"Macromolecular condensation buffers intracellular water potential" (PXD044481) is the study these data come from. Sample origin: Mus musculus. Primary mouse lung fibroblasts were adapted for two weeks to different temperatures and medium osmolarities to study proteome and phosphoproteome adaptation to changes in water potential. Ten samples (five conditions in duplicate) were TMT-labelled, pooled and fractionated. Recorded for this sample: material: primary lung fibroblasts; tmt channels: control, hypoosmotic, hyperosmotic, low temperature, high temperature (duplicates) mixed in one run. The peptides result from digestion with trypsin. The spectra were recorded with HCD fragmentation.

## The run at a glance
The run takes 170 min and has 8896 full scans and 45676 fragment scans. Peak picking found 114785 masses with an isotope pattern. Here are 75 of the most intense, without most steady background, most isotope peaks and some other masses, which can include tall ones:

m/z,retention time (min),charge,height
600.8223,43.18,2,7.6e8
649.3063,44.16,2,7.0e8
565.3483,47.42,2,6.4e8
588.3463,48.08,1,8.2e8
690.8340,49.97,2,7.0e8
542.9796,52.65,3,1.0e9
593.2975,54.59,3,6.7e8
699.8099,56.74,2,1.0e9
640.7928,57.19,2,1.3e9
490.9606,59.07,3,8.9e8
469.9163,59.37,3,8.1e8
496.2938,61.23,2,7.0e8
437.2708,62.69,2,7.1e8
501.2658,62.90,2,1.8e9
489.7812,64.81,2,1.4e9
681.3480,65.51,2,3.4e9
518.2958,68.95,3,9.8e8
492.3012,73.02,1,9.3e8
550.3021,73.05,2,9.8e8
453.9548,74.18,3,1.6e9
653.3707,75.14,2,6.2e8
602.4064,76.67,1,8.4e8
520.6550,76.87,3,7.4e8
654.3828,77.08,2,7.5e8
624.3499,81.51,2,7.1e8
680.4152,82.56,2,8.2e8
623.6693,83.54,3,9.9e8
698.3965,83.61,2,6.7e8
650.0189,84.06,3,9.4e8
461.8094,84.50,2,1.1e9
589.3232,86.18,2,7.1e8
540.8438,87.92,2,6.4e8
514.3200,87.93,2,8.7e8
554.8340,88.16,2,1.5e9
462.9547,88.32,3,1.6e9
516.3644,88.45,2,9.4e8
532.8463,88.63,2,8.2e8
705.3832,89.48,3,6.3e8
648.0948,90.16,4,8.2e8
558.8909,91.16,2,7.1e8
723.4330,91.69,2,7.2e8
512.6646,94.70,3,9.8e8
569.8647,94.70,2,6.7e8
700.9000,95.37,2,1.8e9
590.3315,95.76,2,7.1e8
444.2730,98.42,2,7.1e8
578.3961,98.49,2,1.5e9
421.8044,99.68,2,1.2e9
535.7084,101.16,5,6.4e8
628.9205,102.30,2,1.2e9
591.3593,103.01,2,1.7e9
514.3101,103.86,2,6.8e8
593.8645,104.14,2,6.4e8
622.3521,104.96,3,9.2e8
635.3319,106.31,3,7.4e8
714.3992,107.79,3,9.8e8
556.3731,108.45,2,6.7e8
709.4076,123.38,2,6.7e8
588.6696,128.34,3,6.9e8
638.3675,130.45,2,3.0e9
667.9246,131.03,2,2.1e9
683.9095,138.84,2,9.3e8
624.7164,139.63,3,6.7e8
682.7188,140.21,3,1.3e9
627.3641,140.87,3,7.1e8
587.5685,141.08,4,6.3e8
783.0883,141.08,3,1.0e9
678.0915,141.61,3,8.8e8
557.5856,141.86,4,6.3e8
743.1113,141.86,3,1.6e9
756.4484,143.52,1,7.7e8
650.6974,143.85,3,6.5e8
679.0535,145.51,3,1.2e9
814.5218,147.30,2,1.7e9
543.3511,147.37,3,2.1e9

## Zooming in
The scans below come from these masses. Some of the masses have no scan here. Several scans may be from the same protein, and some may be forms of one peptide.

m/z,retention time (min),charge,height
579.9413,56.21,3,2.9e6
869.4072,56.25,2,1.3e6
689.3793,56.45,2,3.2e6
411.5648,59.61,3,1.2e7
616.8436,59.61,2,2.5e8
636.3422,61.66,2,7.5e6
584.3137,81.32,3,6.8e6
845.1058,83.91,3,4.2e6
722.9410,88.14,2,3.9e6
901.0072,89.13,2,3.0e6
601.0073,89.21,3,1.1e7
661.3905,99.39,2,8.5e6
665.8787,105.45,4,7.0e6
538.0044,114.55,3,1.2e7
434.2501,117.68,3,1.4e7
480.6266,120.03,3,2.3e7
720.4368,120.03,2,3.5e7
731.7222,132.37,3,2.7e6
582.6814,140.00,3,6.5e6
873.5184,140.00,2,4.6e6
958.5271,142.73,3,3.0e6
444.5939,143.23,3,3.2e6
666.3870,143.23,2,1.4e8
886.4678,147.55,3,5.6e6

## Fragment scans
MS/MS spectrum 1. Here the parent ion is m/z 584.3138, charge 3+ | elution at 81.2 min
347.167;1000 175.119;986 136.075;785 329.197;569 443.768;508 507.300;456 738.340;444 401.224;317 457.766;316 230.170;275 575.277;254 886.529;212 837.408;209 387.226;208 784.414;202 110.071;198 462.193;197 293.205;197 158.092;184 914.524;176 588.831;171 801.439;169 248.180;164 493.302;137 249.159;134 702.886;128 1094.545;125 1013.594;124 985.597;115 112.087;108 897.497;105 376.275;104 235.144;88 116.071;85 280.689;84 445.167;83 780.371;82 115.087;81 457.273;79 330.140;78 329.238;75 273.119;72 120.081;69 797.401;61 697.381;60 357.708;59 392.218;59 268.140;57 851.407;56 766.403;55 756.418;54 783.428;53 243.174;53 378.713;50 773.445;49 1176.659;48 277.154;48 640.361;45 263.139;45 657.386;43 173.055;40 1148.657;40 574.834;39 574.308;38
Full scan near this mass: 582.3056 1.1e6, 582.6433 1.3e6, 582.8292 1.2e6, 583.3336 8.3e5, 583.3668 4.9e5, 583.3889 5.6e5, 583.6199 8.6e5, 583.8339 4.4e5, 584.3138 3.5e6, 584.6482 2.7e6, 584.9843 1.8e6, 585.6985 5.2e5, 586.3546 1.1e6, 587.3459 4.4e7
Potential peptides:
1. [TMT6plex]-VRGDGSIVYLDGDR (secure)
Source protein: Deubiquitinating protein VCPIP1 (Vcpip1, Q8CDG3)
Peak labels: 175.119 y1 +R, 347.167 y3 +GD, 462.193 y4 +D, 575.277 y5 +L, 738.340 y6 +Y, 837.408 y7 +V, 1094.545 y10 +GSI, 329.238 b1 +[TMT6plex]-V, 243.174 b2++ +R, 657.386 b4 +GD, 329.197 b4++, 357.708 b5++ +G, 801.439 b6 +S, 401.224 b6++, 914.524 b7 +I, 457.766 b7++, 1013.594 b8 +V, 507.300 b8++, 1176.659 b9 +Y, 588.831 b9++, 702.886 b11++ +LD, 158.092 y1-NH3, 273.119 y2-NH3, 330.140 y3-NH3, 445.167 y4-NH3, 640.361 b4-NH3, 697.381 b5-NH3, 783.428 b6-H2O, 784.414 b6-NH3, 392.218 b6-H2O++, 897.497 b7-NH3, 773.445 a6, 886.529 a7, 985.597 a8, 1148.657 a9, 173.055 GD internal, 235.144 VY-CO internal, 249.159 YL-CO internal, 263.139 VY internal, 277.154 YL internal, 112.087 immonium R-NH3, 136.075 immonium Y, 230.170 tag ion

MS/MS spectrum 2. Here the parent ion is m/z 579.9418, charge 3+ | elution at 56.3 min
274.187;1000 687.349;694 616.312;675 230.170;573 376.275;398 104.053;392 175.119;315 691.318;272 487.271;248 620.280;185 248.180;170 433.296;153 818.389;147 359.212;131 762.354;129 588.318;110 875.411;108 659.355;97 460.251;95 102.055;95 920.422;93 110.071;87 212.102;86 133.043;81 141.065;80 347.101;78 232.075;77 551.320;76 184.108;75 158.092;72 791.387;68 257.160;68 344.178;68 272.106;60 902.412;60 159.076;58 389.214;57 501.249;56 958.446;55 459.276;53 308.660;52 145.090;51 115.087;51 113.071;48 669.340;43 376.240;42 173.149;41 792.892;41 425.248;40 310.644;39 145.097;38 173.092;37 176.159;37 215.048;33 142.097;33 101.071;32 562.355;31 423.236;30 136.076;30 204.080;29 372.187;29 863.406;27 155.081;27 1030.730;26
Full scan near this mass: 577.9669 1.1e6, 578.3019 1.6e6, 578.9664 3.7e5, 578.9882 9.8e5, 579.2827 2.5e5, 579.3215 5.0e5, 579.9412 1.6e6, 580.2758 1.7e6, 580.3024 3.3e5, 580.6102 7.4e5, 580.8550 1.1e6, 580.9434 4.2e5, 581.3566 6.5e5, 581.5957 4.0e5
Potential peptides:
1. [TMT6plex]-EQEAMGTAAC[Carbamidomethyl]ADVR (secure)
Source protein: Vacuolar protein sorting-associated protein 52 homolog (Vps52, Q8C754)
Peak labels: 175.119 y1 +R, 274.187 y2 +V, 389.214 y3 +D, 460.251 y4 +A, 620.280 y5 +C[Carbamidomethyl], 310.644 y5++, 691.318 y6 +A, 762.354 y7 +A, 863.406 y8 +T, 920.422 y9 +G, 359.212 b1 +[TMT6plex]-E, 487.271 b2 +Q, 616.312 b3 +E, 687.349 b4 +A, 818.389 b5 +M, 875.411 b6 +G, 158.092 y1-NH3, 257.160 y2-NH3, 372.187 y3-NH3, 902.412 y9-H2O, 669.340 b4-H2O, 958.446 b7-H2O, 459.276 a2, 588.318 a3, 659.355 a4, 141.065 GT-H2O internal, 145.097 TA-CO internal, 155.081 TA-H2O internal, 159.076 GT internal, 173.092 TA internal, 204.080 AC[Carbamidomethyl]-CO internal, 232.075 AC[Carbamidomethyl] internal, 347.101 C[Carbamidomethyl]AD internal, 101.071 immonium Q, 102.055 immonium E, 104.053 immonium M, 133.043 immonium C(cam), 230.170 tag ion

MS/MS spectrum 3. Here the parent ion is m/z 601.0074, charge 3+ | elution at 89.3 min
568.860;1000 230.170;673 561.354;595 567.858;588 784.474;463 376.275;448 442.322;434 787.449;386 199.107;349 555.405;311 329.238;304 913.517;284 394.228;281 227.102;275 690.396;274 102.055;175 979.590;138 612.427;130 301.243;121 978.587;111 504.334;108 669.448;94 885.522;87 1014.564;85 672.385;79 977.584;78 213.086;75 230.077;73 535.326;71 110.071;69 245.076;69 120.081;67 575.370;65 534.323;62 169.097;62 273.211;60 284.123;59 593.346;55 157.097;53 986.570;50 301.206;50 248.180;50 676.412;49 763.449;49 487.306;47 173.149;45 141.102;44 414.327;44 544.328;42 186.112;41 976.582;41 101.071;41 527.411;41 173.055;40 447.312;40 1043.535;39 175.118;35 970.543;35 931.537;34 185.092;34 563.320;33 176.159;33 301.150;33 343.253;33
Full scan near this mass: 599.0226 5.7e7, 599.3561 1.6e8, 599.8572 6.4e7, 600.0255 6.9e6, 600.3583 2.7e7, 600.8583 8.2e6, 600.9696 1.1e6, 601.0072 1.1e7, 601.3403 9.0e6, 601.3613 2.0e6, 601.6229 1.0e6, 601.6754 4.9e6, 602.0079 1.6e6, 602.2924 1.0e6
Potential peptides:
1. [TMT6plex]-VLIGGDETPEGQK[TMT6plex] (secure)
Source protein: UDP-glucose 6-dehydrogenase (Ugdh, O70475)
Peak labels: 376.275 y1 +K[TMT6plex], 504.334 y2 +Q, 561.354 y3 +G, 690.396 y4 +E, 787.449 y5 +P, 394.228 y5++, 329.238 b1 +[TMT6plex]-V, 442.322 b2 +L, 555.405 b3 +I, 612.427 b4 +G, 669.448 b5 +G, 784.474 b6 +D, 913.517 b7 +E, 1014.564 b8 +T, 487.306 y2-NH3, 544.328 y3-NH3, 672.385 y4-H2O, 301.243 a1, 414.327 a2, 527.411 a3, 885.522 a7, 986.570 a8, 173.055 GD internal, 199.107 TP internal, 227.102 PE internal, 230.077 GGD internal, 245.076 DE internal, 284.123 PEG internal, 101.071 immonium Q, 102.055 immonium E, 230.170 tag ion

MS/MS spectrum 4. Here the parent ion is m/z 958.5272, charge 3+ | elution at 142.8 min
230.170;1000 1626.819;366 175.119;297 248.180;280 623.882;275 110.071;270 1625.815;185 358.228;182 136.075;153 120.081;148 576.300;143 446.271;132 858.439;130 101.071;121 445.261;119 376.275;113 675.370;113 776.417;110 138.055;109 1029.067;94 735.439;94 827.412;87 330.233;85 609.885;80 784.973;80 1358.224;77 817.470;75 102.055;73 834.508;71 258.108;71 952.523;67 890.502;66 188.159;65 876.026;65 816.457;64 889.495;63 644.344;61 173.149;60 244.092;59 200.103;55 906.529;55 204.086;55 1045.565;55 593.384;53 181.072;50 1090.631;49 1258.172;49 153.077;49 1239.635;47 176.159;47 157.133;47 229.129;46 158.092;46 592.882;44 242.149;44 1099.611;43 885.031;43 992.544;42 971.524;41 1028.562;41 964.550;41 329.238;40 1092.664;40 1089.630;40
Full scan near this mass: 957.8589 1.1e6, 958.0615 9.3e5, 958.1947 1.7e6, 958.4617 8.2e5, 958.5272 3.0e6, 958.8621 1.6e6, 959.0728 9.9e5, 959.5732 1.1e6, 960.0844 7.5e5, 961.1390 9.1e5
Potential peptides:
1. [TMT6plex]-QSMVTLK[TMT6plex]PSTTFFELQESIAR at M+2 (secure)
Source protein: Deubiquitinating protein VCPIP1 (Vcpip1, Q8CDG3)
Peak labels: 175.119 y1 +R, 446.271 y4 +SIA, 816.457 y7 +LQE, 1239.635 y10 +FFE, 1625.815 y14, 358.228 b1 +[TMT6plex]-Q, 445.261 b2 +S, 576.300 b3 +M, 675.370 b4 +V, 776.417 b5 +T, 889.495 b6 +L, 623.882 b7++ +K[TMT6plex], 890.502 b12++, 1028.562 b14++ +FE, 158.092 y1-NH3, 229.129 y2-NH3, 330.233 a1, 101.071 immonium Q, 102.055 immonium E, 120.081 immonium F, 230.170 tag ion, 1029.067 b14++ iso1, 1626.819 y14 iso1

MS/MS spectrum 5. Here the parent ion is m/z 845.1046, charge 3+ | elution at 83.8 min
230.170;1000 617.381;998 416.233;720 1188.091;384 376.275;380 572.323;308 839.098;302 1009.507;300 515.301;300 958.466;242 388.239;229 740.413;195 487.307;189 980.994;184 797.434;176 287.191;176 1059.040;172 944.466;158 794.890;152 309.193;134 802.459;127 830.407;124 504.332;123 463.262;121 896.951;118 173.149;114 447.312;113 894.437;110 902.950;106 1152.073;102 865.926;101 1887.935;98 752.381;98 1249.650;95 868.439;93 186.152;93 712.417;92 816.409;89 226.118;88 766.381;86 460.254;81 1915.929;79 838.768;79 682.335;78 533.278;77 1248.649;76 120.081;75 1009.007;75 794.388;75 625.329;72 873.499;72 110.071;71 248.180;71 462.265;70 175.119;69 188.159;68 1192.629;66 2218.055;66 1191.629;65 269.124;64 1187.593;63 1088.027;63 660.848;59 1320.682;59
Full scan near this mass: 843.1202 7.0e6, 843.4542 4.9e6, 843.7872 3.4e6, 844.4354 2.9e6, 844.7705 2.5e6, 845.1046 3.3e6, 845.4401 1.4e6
Potential peptides: unassigned

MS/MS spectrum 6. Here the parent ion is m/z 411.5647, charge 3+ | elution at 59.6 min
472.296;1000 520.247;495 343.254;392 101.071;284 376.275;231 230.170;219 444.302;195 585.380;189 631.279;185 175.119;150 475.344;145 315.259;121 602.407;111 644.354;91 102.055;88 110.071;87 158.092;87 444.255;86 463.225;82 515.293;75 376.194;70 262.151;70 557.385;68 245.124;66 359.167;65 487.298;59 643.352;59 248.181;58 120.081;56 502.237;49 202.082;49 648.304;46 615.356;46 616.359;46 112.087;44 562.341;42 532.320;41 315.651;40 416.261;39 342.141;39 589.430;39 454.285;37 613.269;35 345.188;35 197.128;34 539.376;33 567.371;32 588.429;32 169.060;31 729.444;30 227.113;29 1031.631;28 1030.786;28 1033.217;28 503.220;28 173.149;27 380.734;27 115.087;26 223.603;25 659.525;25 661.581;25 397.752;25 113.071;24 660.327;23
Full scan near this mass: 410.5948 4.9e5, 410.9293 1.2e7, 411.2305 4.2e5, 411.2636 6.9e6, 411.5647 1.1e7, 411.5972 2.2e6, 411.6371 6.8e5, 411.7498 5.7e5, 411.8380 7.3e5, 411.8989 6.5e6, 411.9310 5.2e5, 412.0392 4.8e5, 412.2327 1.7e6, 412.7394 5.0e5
Potential peptides:
1. [TMT6plex]-LELQGSNSR (secure)
Source protein: Nucleolin (Ncl, P09405)
Peak labels: 175.119 y1 +R, 262.151 y2 +S, 376.194 y3 +N, 463.225 y4 +S, 520.247 y5 +G, 648.304 y6 +Q, 343.254 b1 +[TMT6plex]-L, 472.296 b2 +E, 585.380 b3 +L, 158.092 y1-NH3, 245.124 y2-NH3, 359.167 y3-NH3, 223.603 y4-NH3++, 502.237 y5-H2O, 503.220 y5-NH3, 631.279 y6-NH3, 315.651 y6-H2O++, 454.285 b2-H2O, 567.371 b3-H2O, 315.259 a1, 444.302 a2, 557.385 a3, 202.082 SN internal, 101.071 immonium Q, 102.055 immonium E, 112.087 immonium R-NH3, 230.170 tag ion

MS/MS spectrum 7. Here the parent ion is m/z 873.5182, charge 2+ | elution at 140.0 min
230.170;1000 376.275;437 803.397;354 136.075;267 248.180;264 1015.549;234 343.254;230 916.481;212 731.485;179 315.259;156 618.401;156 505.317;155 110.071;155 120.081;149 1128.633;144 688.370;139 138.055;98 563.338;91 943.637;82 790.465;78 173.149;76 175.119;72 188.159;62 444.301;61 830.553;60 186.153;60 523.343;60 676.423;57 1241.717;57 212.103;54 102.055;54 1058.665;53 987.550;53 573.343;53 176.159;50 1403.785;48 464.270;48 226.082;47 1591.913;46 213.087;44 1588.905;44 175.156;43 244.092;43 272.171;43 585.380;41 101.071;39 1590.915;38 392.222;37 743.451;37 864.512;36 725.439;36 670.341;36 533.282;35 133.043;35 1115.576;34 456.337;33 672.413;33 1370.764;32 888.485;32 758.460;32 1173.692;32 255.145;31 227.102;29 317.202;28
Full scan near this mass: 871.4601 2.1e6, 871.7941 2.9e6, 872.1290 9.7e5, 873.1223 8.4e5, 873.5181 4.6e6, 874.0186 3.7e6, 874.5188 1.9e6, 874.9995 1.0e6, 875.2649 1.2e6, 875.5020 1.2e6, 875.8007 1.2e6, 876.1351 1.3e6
Potential peptides:
1. [TMT6plex]-LTEDDLVLLEK[TMT6plex] (secure)
Source protein: Phospholipase A-2-activating protein (Plaa, P27612)
Peak labels: 376.275 y1 +K[TMT6plex], 505.317 y2 +E, 618.401 y3 +L, 731.485 y4 +L, 830.553 y5 +V, 943.637 y6 +L, 1058.665 y7 +D, 1173.692 y8 +D, 1403.785 y10 +TE, 343.254 b1 +[TMT6plex]-L, 444.301 b2 +T, 573.343 b3 +E, 688.370 b4 +D, 803.397 b5 +D, 916.481 b6 +L, 1015.549 b7 +V, 1128.633 b8 +L, 1241.717 b9 +L, 1370.764 b10 +E, 315.259 a1, 888.485 a6, 987.550 a7, 864.512 precursor-H2O++, 102.055 immonium E, 230.170 tag ion

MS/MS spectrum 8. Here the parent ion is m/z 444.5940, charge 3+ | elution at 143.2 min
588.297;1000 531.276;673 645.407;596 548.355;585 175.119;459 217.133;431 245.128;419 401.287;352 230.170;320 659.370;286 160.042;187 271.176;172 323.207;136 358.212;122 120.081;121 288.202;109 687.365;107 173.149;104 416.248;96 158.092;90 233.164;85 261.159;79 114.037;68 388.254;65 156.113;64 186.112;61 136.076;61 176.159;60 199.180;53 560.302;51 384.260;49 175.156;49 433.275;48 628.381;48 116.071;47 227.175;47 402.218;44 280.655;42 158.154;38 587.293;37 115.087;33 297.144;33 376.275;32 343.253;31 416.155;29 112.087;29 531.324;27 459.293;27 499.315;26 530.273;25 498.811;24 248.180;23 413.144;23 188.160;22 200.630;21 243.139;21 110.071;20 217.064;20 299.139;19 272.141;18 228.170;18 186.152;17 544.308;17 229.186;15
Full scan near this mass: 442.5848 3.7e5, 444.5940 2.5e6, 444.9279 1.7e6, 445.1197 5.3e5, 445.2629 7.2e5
Potential peptides:
1. [TMT6plex]-WDGVPFILR (secure)
Source protein: Glucose-6-phosphate 1-dehydrogenase X (G6pdx, Q00612) (or a close relative)
Peak labels: 175.119 y1 +R, 288.202 y2 +L, 401.287 y3 +I, 548.355 y4 +F, 645.407 y5 +P, 323.207 y5++, 416.248 b1 +[TMT6plex]-W, 531.276 b2 +D, 588.297 b3 +G, 687.365 b4 +V, 158.092 y1-NH3, 271.176 y2-NH3, 384.260 y3-NH3, 531.324 y4-NH3, 628.381 y5-NH3, 388.254 a1, 560.302 a3, 659.370 a4, 199.180 IL-CO internal, 217.133 PF-CO internal, 227.175 IL internal, 233.164 FI-CO internal, 245.128 PF internal, 261.159 FI internal, 358.212 PFI internal, 112.087 immonium R-NH3, 120.081 immonium F, 230.170 tag ion

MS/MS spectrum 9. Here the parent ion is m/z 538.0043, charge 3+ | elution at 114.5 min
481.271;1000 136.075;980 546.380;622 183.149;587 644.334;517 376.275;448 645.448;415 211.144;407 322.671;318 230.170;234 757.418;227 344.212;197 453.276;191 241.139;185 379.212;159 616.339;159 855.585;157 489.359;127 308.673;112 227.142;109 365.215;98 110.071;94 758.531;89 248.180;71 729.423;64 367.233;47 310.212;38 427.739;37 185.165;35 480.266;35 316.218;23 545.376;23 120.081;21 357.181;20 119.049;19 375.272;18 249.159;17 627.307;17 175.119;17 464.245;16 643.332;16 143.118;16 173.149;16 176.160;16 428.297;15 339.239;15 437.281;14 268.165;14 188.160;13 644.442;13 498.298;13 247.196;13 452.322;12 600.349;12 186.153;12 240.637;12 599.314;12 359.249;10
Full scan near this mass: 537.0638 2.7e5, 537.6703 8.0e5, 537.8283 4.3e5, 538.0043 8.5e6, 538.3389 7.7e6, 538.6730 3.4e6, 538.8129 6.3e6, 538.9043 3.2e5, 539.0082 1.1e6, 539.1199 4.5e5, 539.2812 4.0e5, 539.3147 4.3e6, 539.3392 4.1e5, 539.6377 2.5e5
Potential peptides:
1. [TMT6plex]-NHYIPLVGIK[TMT6plex] (secure)
Source protein: Deubiquitinating protein VCPIP1 (Vcpip1, Q8CDG3)
Peak labels: 376.275 y1 +K[TMT6plex], 489.359 y2 +I, 546.380 y3 +G, 645.448 y4 +V, 758.531 y5 +L, 855.585 y6 +P, 428.297 y6++, 344.212 b1 +[TMT6plex]-N, 481.271 b2 +H, 241.139 b2++, 644.334 b3 +Y, 322.671 b3++, 757.418 b4 +I, 379.212 b4++, 427.739 b5++ +P, 359.249 y1-NH3, 464.245 b2-NH3, 627.307 b3-NH3, 316.218 a1, 453.276 a2, 616.339 a3, 729.423 a4, 183.149 IP-CO internal, 211.144 IP internal, 310.212 PLV internal, 367.233 PLVG internal, 110.071 immonium H, 136.075 immonium Y, 230.170 tag ion

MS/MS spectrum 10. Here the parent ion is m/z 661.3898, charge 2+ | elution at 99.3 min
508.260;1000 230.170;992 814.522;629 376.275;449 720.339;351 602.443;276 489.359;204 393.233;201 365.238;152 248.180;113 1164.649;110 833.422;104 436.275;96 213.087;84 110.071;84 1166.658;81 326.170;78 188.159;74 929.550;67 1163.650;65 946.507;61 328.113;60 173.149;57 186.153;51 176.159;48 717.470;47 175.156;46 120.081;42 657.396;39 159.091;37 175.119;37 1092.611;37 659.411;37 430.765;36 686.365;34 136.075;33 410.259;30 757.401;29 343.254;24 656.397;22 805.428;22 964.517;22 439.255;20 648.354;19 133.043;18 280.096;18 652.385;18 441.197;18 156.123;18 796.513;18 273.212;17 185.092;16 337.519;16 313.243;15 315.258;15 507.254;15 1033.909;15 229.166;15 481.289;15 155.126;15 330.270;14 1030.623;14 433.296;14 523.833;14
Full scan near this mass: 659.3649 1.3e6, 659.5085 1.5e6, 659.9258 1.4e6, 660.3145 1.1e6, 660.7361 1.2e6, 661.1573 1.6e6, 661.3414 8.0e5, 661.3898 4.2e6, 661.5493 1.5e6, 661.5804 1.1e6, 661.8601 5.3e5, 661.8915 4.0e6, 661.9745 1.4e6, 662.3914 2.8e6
Potential peptides:
1. [TMT6plex]-YDPDILK[TMT6plex] (secure)
Source protein: Protein WWC2 (Wwc2, Q6NXJ0)
Peak labels: 376.275 y1 +K[TMT6plex], 489.359 y2 +L, 602.443 y3 +I, 717.470 y4 +D, 814.522 y5 +P, 929.550 y6 +D, 393.233 b1 +[TMT6plex]-Y, 508.260 b2 +D, 720.339 b4 +PD, 833.422 b5 +I, 946.507 b6 +L, 796.513 y5-H2O, 365.238 a1, 805.428 a5, 652.385 precursor-H2O++, 185.092 DP-CO internal, 213.087 DP internal, 326.170 PDI internal, 328.113 DPD internal, 439.255 PDIL internal, 441.197 DPDI internal, 136.075 immonium Y, 230.170 tag ion

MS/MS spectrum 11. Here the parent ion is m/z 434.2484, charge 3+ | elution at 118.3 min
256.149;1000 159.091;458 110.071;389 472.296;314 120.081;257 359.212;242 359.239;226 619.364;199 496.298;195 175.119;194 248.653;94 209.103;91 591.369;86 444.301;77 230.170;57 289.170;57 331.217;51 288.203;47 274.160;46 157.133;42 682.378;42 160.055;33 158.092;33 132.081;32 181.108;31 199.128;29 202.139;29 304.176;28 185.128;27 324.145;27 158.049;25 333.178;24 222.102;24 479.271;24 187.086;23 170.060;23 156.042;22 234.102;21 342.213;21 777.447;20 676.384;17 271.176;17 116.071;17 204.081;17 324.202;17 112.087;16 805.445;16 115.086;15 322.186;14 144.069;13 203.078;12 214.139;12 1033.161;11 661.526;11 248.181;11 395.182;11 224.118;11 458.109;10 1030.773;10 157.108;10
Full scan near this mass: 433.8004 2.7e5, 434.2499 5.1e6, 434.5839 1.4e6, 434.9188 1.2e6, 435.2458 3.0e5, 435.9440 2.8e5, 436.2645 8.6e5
Potential peptides:
1. [TMT6plex]-ELFWHALR (secure)
Source protein: Deubiquitinating protein VCPIP1 (Vcpip1, Q8CDG3)
Peak labels: 175.119 y1 +R, 288.203 y2 +L, 359.239 y3 +A, 496.298 y4 +H, 248.653 y4++, 682.378 y5 +W, 359.212 b1 +[TMT6plex]-E, 472.296 b2 +L, 619.364 b3 +F, 805.445 b4 +W, 157.108 y1-H2O, 158.092 y1-NH3, 271.176 y2-NH3, 342.213 y3-NH3, 479.271 y4-NH3, 333.178 y5-NH3++, 331.217 a1, 444.301 a2, 591.369 a3, 777.447 a4, 157.133 AL-CO internal, 181.108 HA-CO internal, 185.128 AL internal, 209.103 HA internal, 322.186 HAL internal, 324.145 WH internal, 395.182 WHA internal, 110.071 immonium H, 112.087 immonium R-NH3, 120.081 immonium F, 159.091 immonium W, 230.170 tag ion

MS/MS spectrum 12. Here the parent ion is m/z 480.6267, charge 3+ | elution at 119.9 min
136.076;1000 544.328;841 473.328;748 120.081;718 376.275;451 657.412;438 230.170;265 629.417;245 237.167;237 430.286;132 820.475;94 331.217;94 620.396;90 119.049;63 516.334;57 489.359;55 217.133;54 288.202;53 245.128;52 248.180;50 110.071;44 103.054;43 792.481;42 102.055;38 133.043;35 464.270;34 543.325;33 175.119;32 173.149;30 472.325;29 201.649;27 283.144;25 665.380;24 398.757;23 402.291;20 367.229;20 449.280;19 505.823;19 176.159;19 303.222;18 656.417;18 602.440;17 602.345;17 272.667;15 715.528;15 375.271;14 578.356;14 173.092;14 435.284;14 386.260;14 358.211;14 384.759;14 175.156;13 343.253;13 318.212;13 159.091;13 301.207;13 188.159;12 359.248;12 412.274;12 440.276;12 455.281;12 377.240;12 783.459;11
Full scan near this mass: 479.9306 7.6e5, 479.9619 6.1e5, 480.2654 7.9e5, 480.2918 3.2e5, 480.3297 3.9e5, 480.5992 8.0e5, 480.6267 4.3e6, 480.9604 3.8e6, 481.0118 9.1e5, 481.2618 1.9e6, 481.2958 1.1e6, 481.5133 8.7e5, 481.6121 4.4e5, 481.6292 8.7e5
Potential peptides:
1. [TMT6plex]-TVNIYFPK[TMT6plex] (secure)
Source protein: Phospholipase A-2-activating protein (Plaa, P27612)
Peak labels: 376.275 y1 +K[TMT6plex], 473.328 y2 +P, 237.167 y2++, 620.396 y3 +F, 783.459 y4 +Y, 331.217 b1 +[TMT6plex]-T, 430.286 b2 +V, 544.328 b3 +N, 657.412 b4 +I, 820.475 b5 +Y, 359.248 y1-NH3, 412.274 b2-H2O, 303.222 a1, 402.291 a2, 516.334 a3, 629.417 a4, 792.481 a5, 217.133 FP-CO internal, 245.128 FP internal, 120.081 immonium F, 136.076 immonium Y, 230.170 tag ion

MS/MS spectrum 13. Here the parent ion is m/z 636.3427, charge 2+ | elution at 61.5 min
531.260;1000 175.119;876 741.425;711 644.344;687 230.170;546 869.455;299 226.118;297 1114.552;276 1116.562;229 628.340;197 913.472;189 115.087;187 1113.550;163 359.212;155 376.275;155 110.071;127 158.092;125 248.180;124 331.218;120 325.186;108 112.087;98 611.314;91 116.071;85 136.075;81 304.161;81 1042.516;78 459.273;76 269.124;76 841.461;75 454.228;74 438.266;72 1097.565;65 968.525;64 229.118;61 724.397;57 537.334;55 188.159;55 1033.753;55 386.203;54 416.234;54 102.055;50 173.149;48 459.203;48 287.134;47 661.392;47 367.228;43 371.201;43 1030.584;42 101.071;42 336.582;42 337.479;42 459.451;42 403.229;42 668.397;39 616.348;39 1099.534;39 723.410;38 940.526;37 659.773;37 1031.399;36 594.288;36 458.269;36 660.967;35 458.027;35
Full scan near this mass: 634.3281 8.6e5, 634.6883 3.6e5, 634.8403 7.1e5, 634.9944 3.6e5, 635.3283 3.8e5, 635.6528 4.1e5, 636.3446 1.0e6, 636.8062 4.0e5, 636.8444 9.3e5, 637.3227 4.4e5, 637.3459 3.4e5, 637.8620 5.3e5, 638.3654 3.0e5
Potential peptides:
1. [TMT6plex]-EGDLPQVER (secure)
Source protein: Conserved oligomeric Golgi complex subunit 4 (Cog4, Q8R1U1)
Peak labels: 175.119 y1 +R, 304.161 y2 +E, 403.229 y3 +V, 628.340 y5 +PQ, 741.425 y6 +L, 913.472 y8 +GD, 359.212 b1 +[TMT6plex]-E, 416.234 b2 +G, 531.260 b3 +D, 644.344 b4 +L, 869.455 b6 +PQ, 968.525 b7 +V, 1097.565 b8 +E, 158.092 y1-NH3, 287.134 y2-NH3, 386.203 y3-NH3, 611.314 y5-NH3, 723.410 y6-H2O, 724.397 y6-NH3, 331.218 a1, 616.348 a4, 841.461 a6, 940.526 a7, 226.118 PQ internal, 229.118 DL internal, 325.186 PQV internal, 454.228 DLPQ internal, 101.071 immonium Q, 102.055 immonium E, 112.087 immonium R-NH3, 230.170 tag ion

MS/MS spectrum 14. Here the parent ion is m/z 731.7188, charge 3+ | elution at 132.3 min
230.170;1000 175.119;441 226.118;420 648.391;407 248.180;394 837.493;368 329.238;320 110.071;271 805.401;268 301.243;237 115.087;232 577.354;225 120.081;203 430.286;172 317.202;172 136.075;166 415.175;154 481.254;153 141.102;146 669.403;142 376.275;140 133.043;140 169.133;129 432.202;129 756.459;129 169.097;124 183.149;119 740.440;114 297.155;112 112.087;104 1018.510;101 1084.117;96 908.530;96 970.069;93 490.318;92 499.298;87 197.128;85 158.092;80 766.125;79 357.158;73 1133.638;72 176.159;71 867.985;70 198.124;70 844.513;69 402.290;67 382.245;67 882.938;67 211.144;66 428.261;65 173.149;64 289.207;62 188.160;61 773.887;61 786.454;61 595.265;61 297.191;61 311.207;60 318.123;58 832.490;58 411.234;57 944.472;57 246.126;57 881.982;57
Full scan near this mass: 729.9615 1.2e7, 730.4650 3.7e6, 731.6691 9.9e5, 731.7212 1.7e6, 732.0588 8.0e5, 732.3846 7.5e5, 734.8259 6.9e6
Potential peptides:
1. [TMT6plex]-SLFAPVC[Carbamidomethyl]LDRPIYPC[Carbamidomethyl]R (secure)
Source protein: Secreted frizzled-related protein 1 (Sfrp1, Q8C4U3) (or a close relative)
Peak labels: 175.119 y1 +R, 432.202 y3 +PC[Carbamidomethyl], 595.265 y4 +Y, 805.401 y6 +PI, 481.254 y7++ +R, 317.202 b1 +[TMT6plex]-S, 430.286 b2 +L, 577.354 b3 +F, 648.391 b4 +A, 844.513 b6 +PV, 158.092 y1-NH3, 318.123 y2-NH3, 415.175 y3-NH3, 944.472 y7-NH3, 289.207 a1, 402.290 a2, 357.158 PVC[Carbamidomethyl] internal, 112.087 immonium R-NH3, 120.081 immonium F, 133.043 immonium C(cam), 136.075 immonium Y, 230.170 tag ion

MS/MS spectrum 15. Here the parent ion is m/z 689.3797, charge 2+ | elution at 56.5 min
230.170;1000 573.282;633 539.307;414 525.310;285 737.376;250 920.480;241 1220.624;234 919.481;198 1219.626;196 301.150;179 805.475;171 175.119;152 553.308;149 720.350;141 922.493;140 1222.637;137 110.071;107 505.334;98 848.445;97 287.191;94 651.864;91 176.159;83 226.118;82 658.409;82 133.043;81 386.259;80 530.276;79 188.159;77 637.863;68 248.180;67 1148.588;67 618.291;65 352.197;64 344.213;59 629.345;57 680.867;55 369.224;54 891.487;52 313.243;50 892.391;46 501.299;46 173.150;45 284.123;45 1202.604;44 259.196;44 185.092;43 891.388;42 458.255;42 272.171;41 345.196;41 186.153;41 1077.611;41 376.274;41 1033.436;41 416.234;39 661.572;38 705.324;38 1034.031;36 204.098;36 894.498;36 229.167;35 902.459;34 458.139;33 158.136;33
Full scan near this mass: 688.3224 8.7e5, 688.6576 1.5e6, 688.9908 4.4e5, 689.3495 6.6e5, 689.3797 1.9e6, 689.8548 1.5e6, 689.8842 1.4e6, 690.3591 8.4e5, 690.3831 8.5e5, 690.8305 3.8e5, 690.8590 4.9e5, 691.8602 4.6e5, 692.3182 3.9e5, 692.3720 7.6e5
Potential peptides:
1. [TMT6plex]-GGGGDFK[TMT6plex]PQG (secure)
Source protein: Nucleolin (Ncl, P09405)
Peak labels: 204.098 y2 +QG, 301.150 y3 +P, 658.409 y4 +K[TMT6plex], 805.475 y5 +F, 287.191 b1 +[TMT6plex]-G, 344.213 b2 +G, 458.255 b4 +GG, 573.282 b5 +D, 720.350 b6 +F, 1077.611 b7 +K[TMT6plex], 539.307 b7++, 651.864 b9++ +PQ, 284.123 y3-NH3, 259.196 a1, 680.867 precursor-NH3++, 230.170 tag ion

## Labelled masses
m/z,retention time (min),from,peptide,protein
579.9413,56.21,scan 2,[TMT6plex]-EQEAMGTAAC[Carbamidomethyl]ADVR,Vps52
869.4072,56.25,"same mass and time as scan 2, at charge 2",[TMT6plex]-EQEAMGTAAC[Carbamidomethyl]ADVR,Vps52
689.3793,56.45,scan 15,[TMT6plex]-GGGGDFK[TMT6plex]PQG,Ncl
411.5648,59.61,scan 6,[TMT6plex]-LELQGSNSR,Ncl
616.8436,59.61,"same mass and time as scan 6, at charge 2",[TMT6plex]-LELQGSNSR,Ncl
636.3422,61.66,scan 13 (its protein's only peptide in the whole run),[TMT6plex]-EGDLPQVER,Cog4 (rests on one peptide)
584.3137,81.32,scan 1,[TMT6plex]-VRGDGSIVYLDGDR,Vcpip1
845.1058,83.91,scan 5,unassigned,-
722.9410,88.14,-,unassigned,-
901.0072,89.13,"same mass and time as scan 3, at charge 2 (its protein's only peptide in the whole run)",[TMT6plex]-VLIGGDETPEGQK[TMT6plex],Ugdh (rests on one peptide)
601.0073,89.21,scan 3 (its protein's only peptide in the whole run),[TMT6plex]-VLIGGDETPEGQK[TMT6plex],Ugdh (rests on one peptide)
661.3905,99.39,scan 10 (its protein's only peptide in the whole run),[TMT6plex]-YDPDILK[TMT6plex],Wwc2 (rests on one peptide)
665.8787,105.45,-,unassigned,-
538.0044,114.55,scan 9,[TMT6plex]-NHYIPLVGIK[TMT6plex],Vcpip1
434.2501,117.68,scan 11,[TMT6plex]-ELFWHALR,Vcpip1
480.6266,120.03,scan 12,[TMT6plex]-TVNIYFPK[TMT6plex],Plaa
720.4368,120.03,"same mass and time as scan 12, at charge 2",[TMT6plex]-TVNIYFPK[TMT6plex],Plaa
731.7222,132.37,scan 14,[TMT6plex]-SLFAPVC[Carbamidomethyl]LDRPIYPC[Carbamidomethyl]R,Sfrp1 (or a close relative)
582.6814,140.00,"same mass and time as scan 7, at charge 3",[TMT6plex]-LTEDDLVLLEK[TMT6plex],Plaa
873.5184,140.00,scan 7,[TMT6plex]-LTEDDLVLLEK[TMT6plex],Plaa
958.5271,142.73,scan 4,[TMT6plex]-QSMVTLK[TMT6plex]PSTTFFELQESIAR at M+2,Vcpip1
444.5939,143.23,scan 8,[TMT6plex]-WDGVPFILR,G6pdx (or a close relative)
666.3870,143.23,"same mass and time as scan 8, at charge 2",[TMT6plex]-WDGVPFILR,G6pdx (or a close relative)
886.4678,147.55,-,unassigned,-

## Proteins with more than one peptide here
- Scans 1, 4, 9 and 11: 4 peptides of Deubiquitinating protein VCPIP1 (Vcpip1, Q8CDG3). These scans cover residues 231-238, 352-361, 548-561 and 785-805 of its 1220 residues.
- Scans 6 and 15: 2 peptides of Nucleolin (Ncl, P09405). These scans cover residues 556-564 and 692-701 of its 707 residues.
- Scans 7 and 12: 2 peptides of Phospholipase A-2-activating protein (Plaa, P27612). These scans cover residues 530-537 and 568-578 of its 794 residues.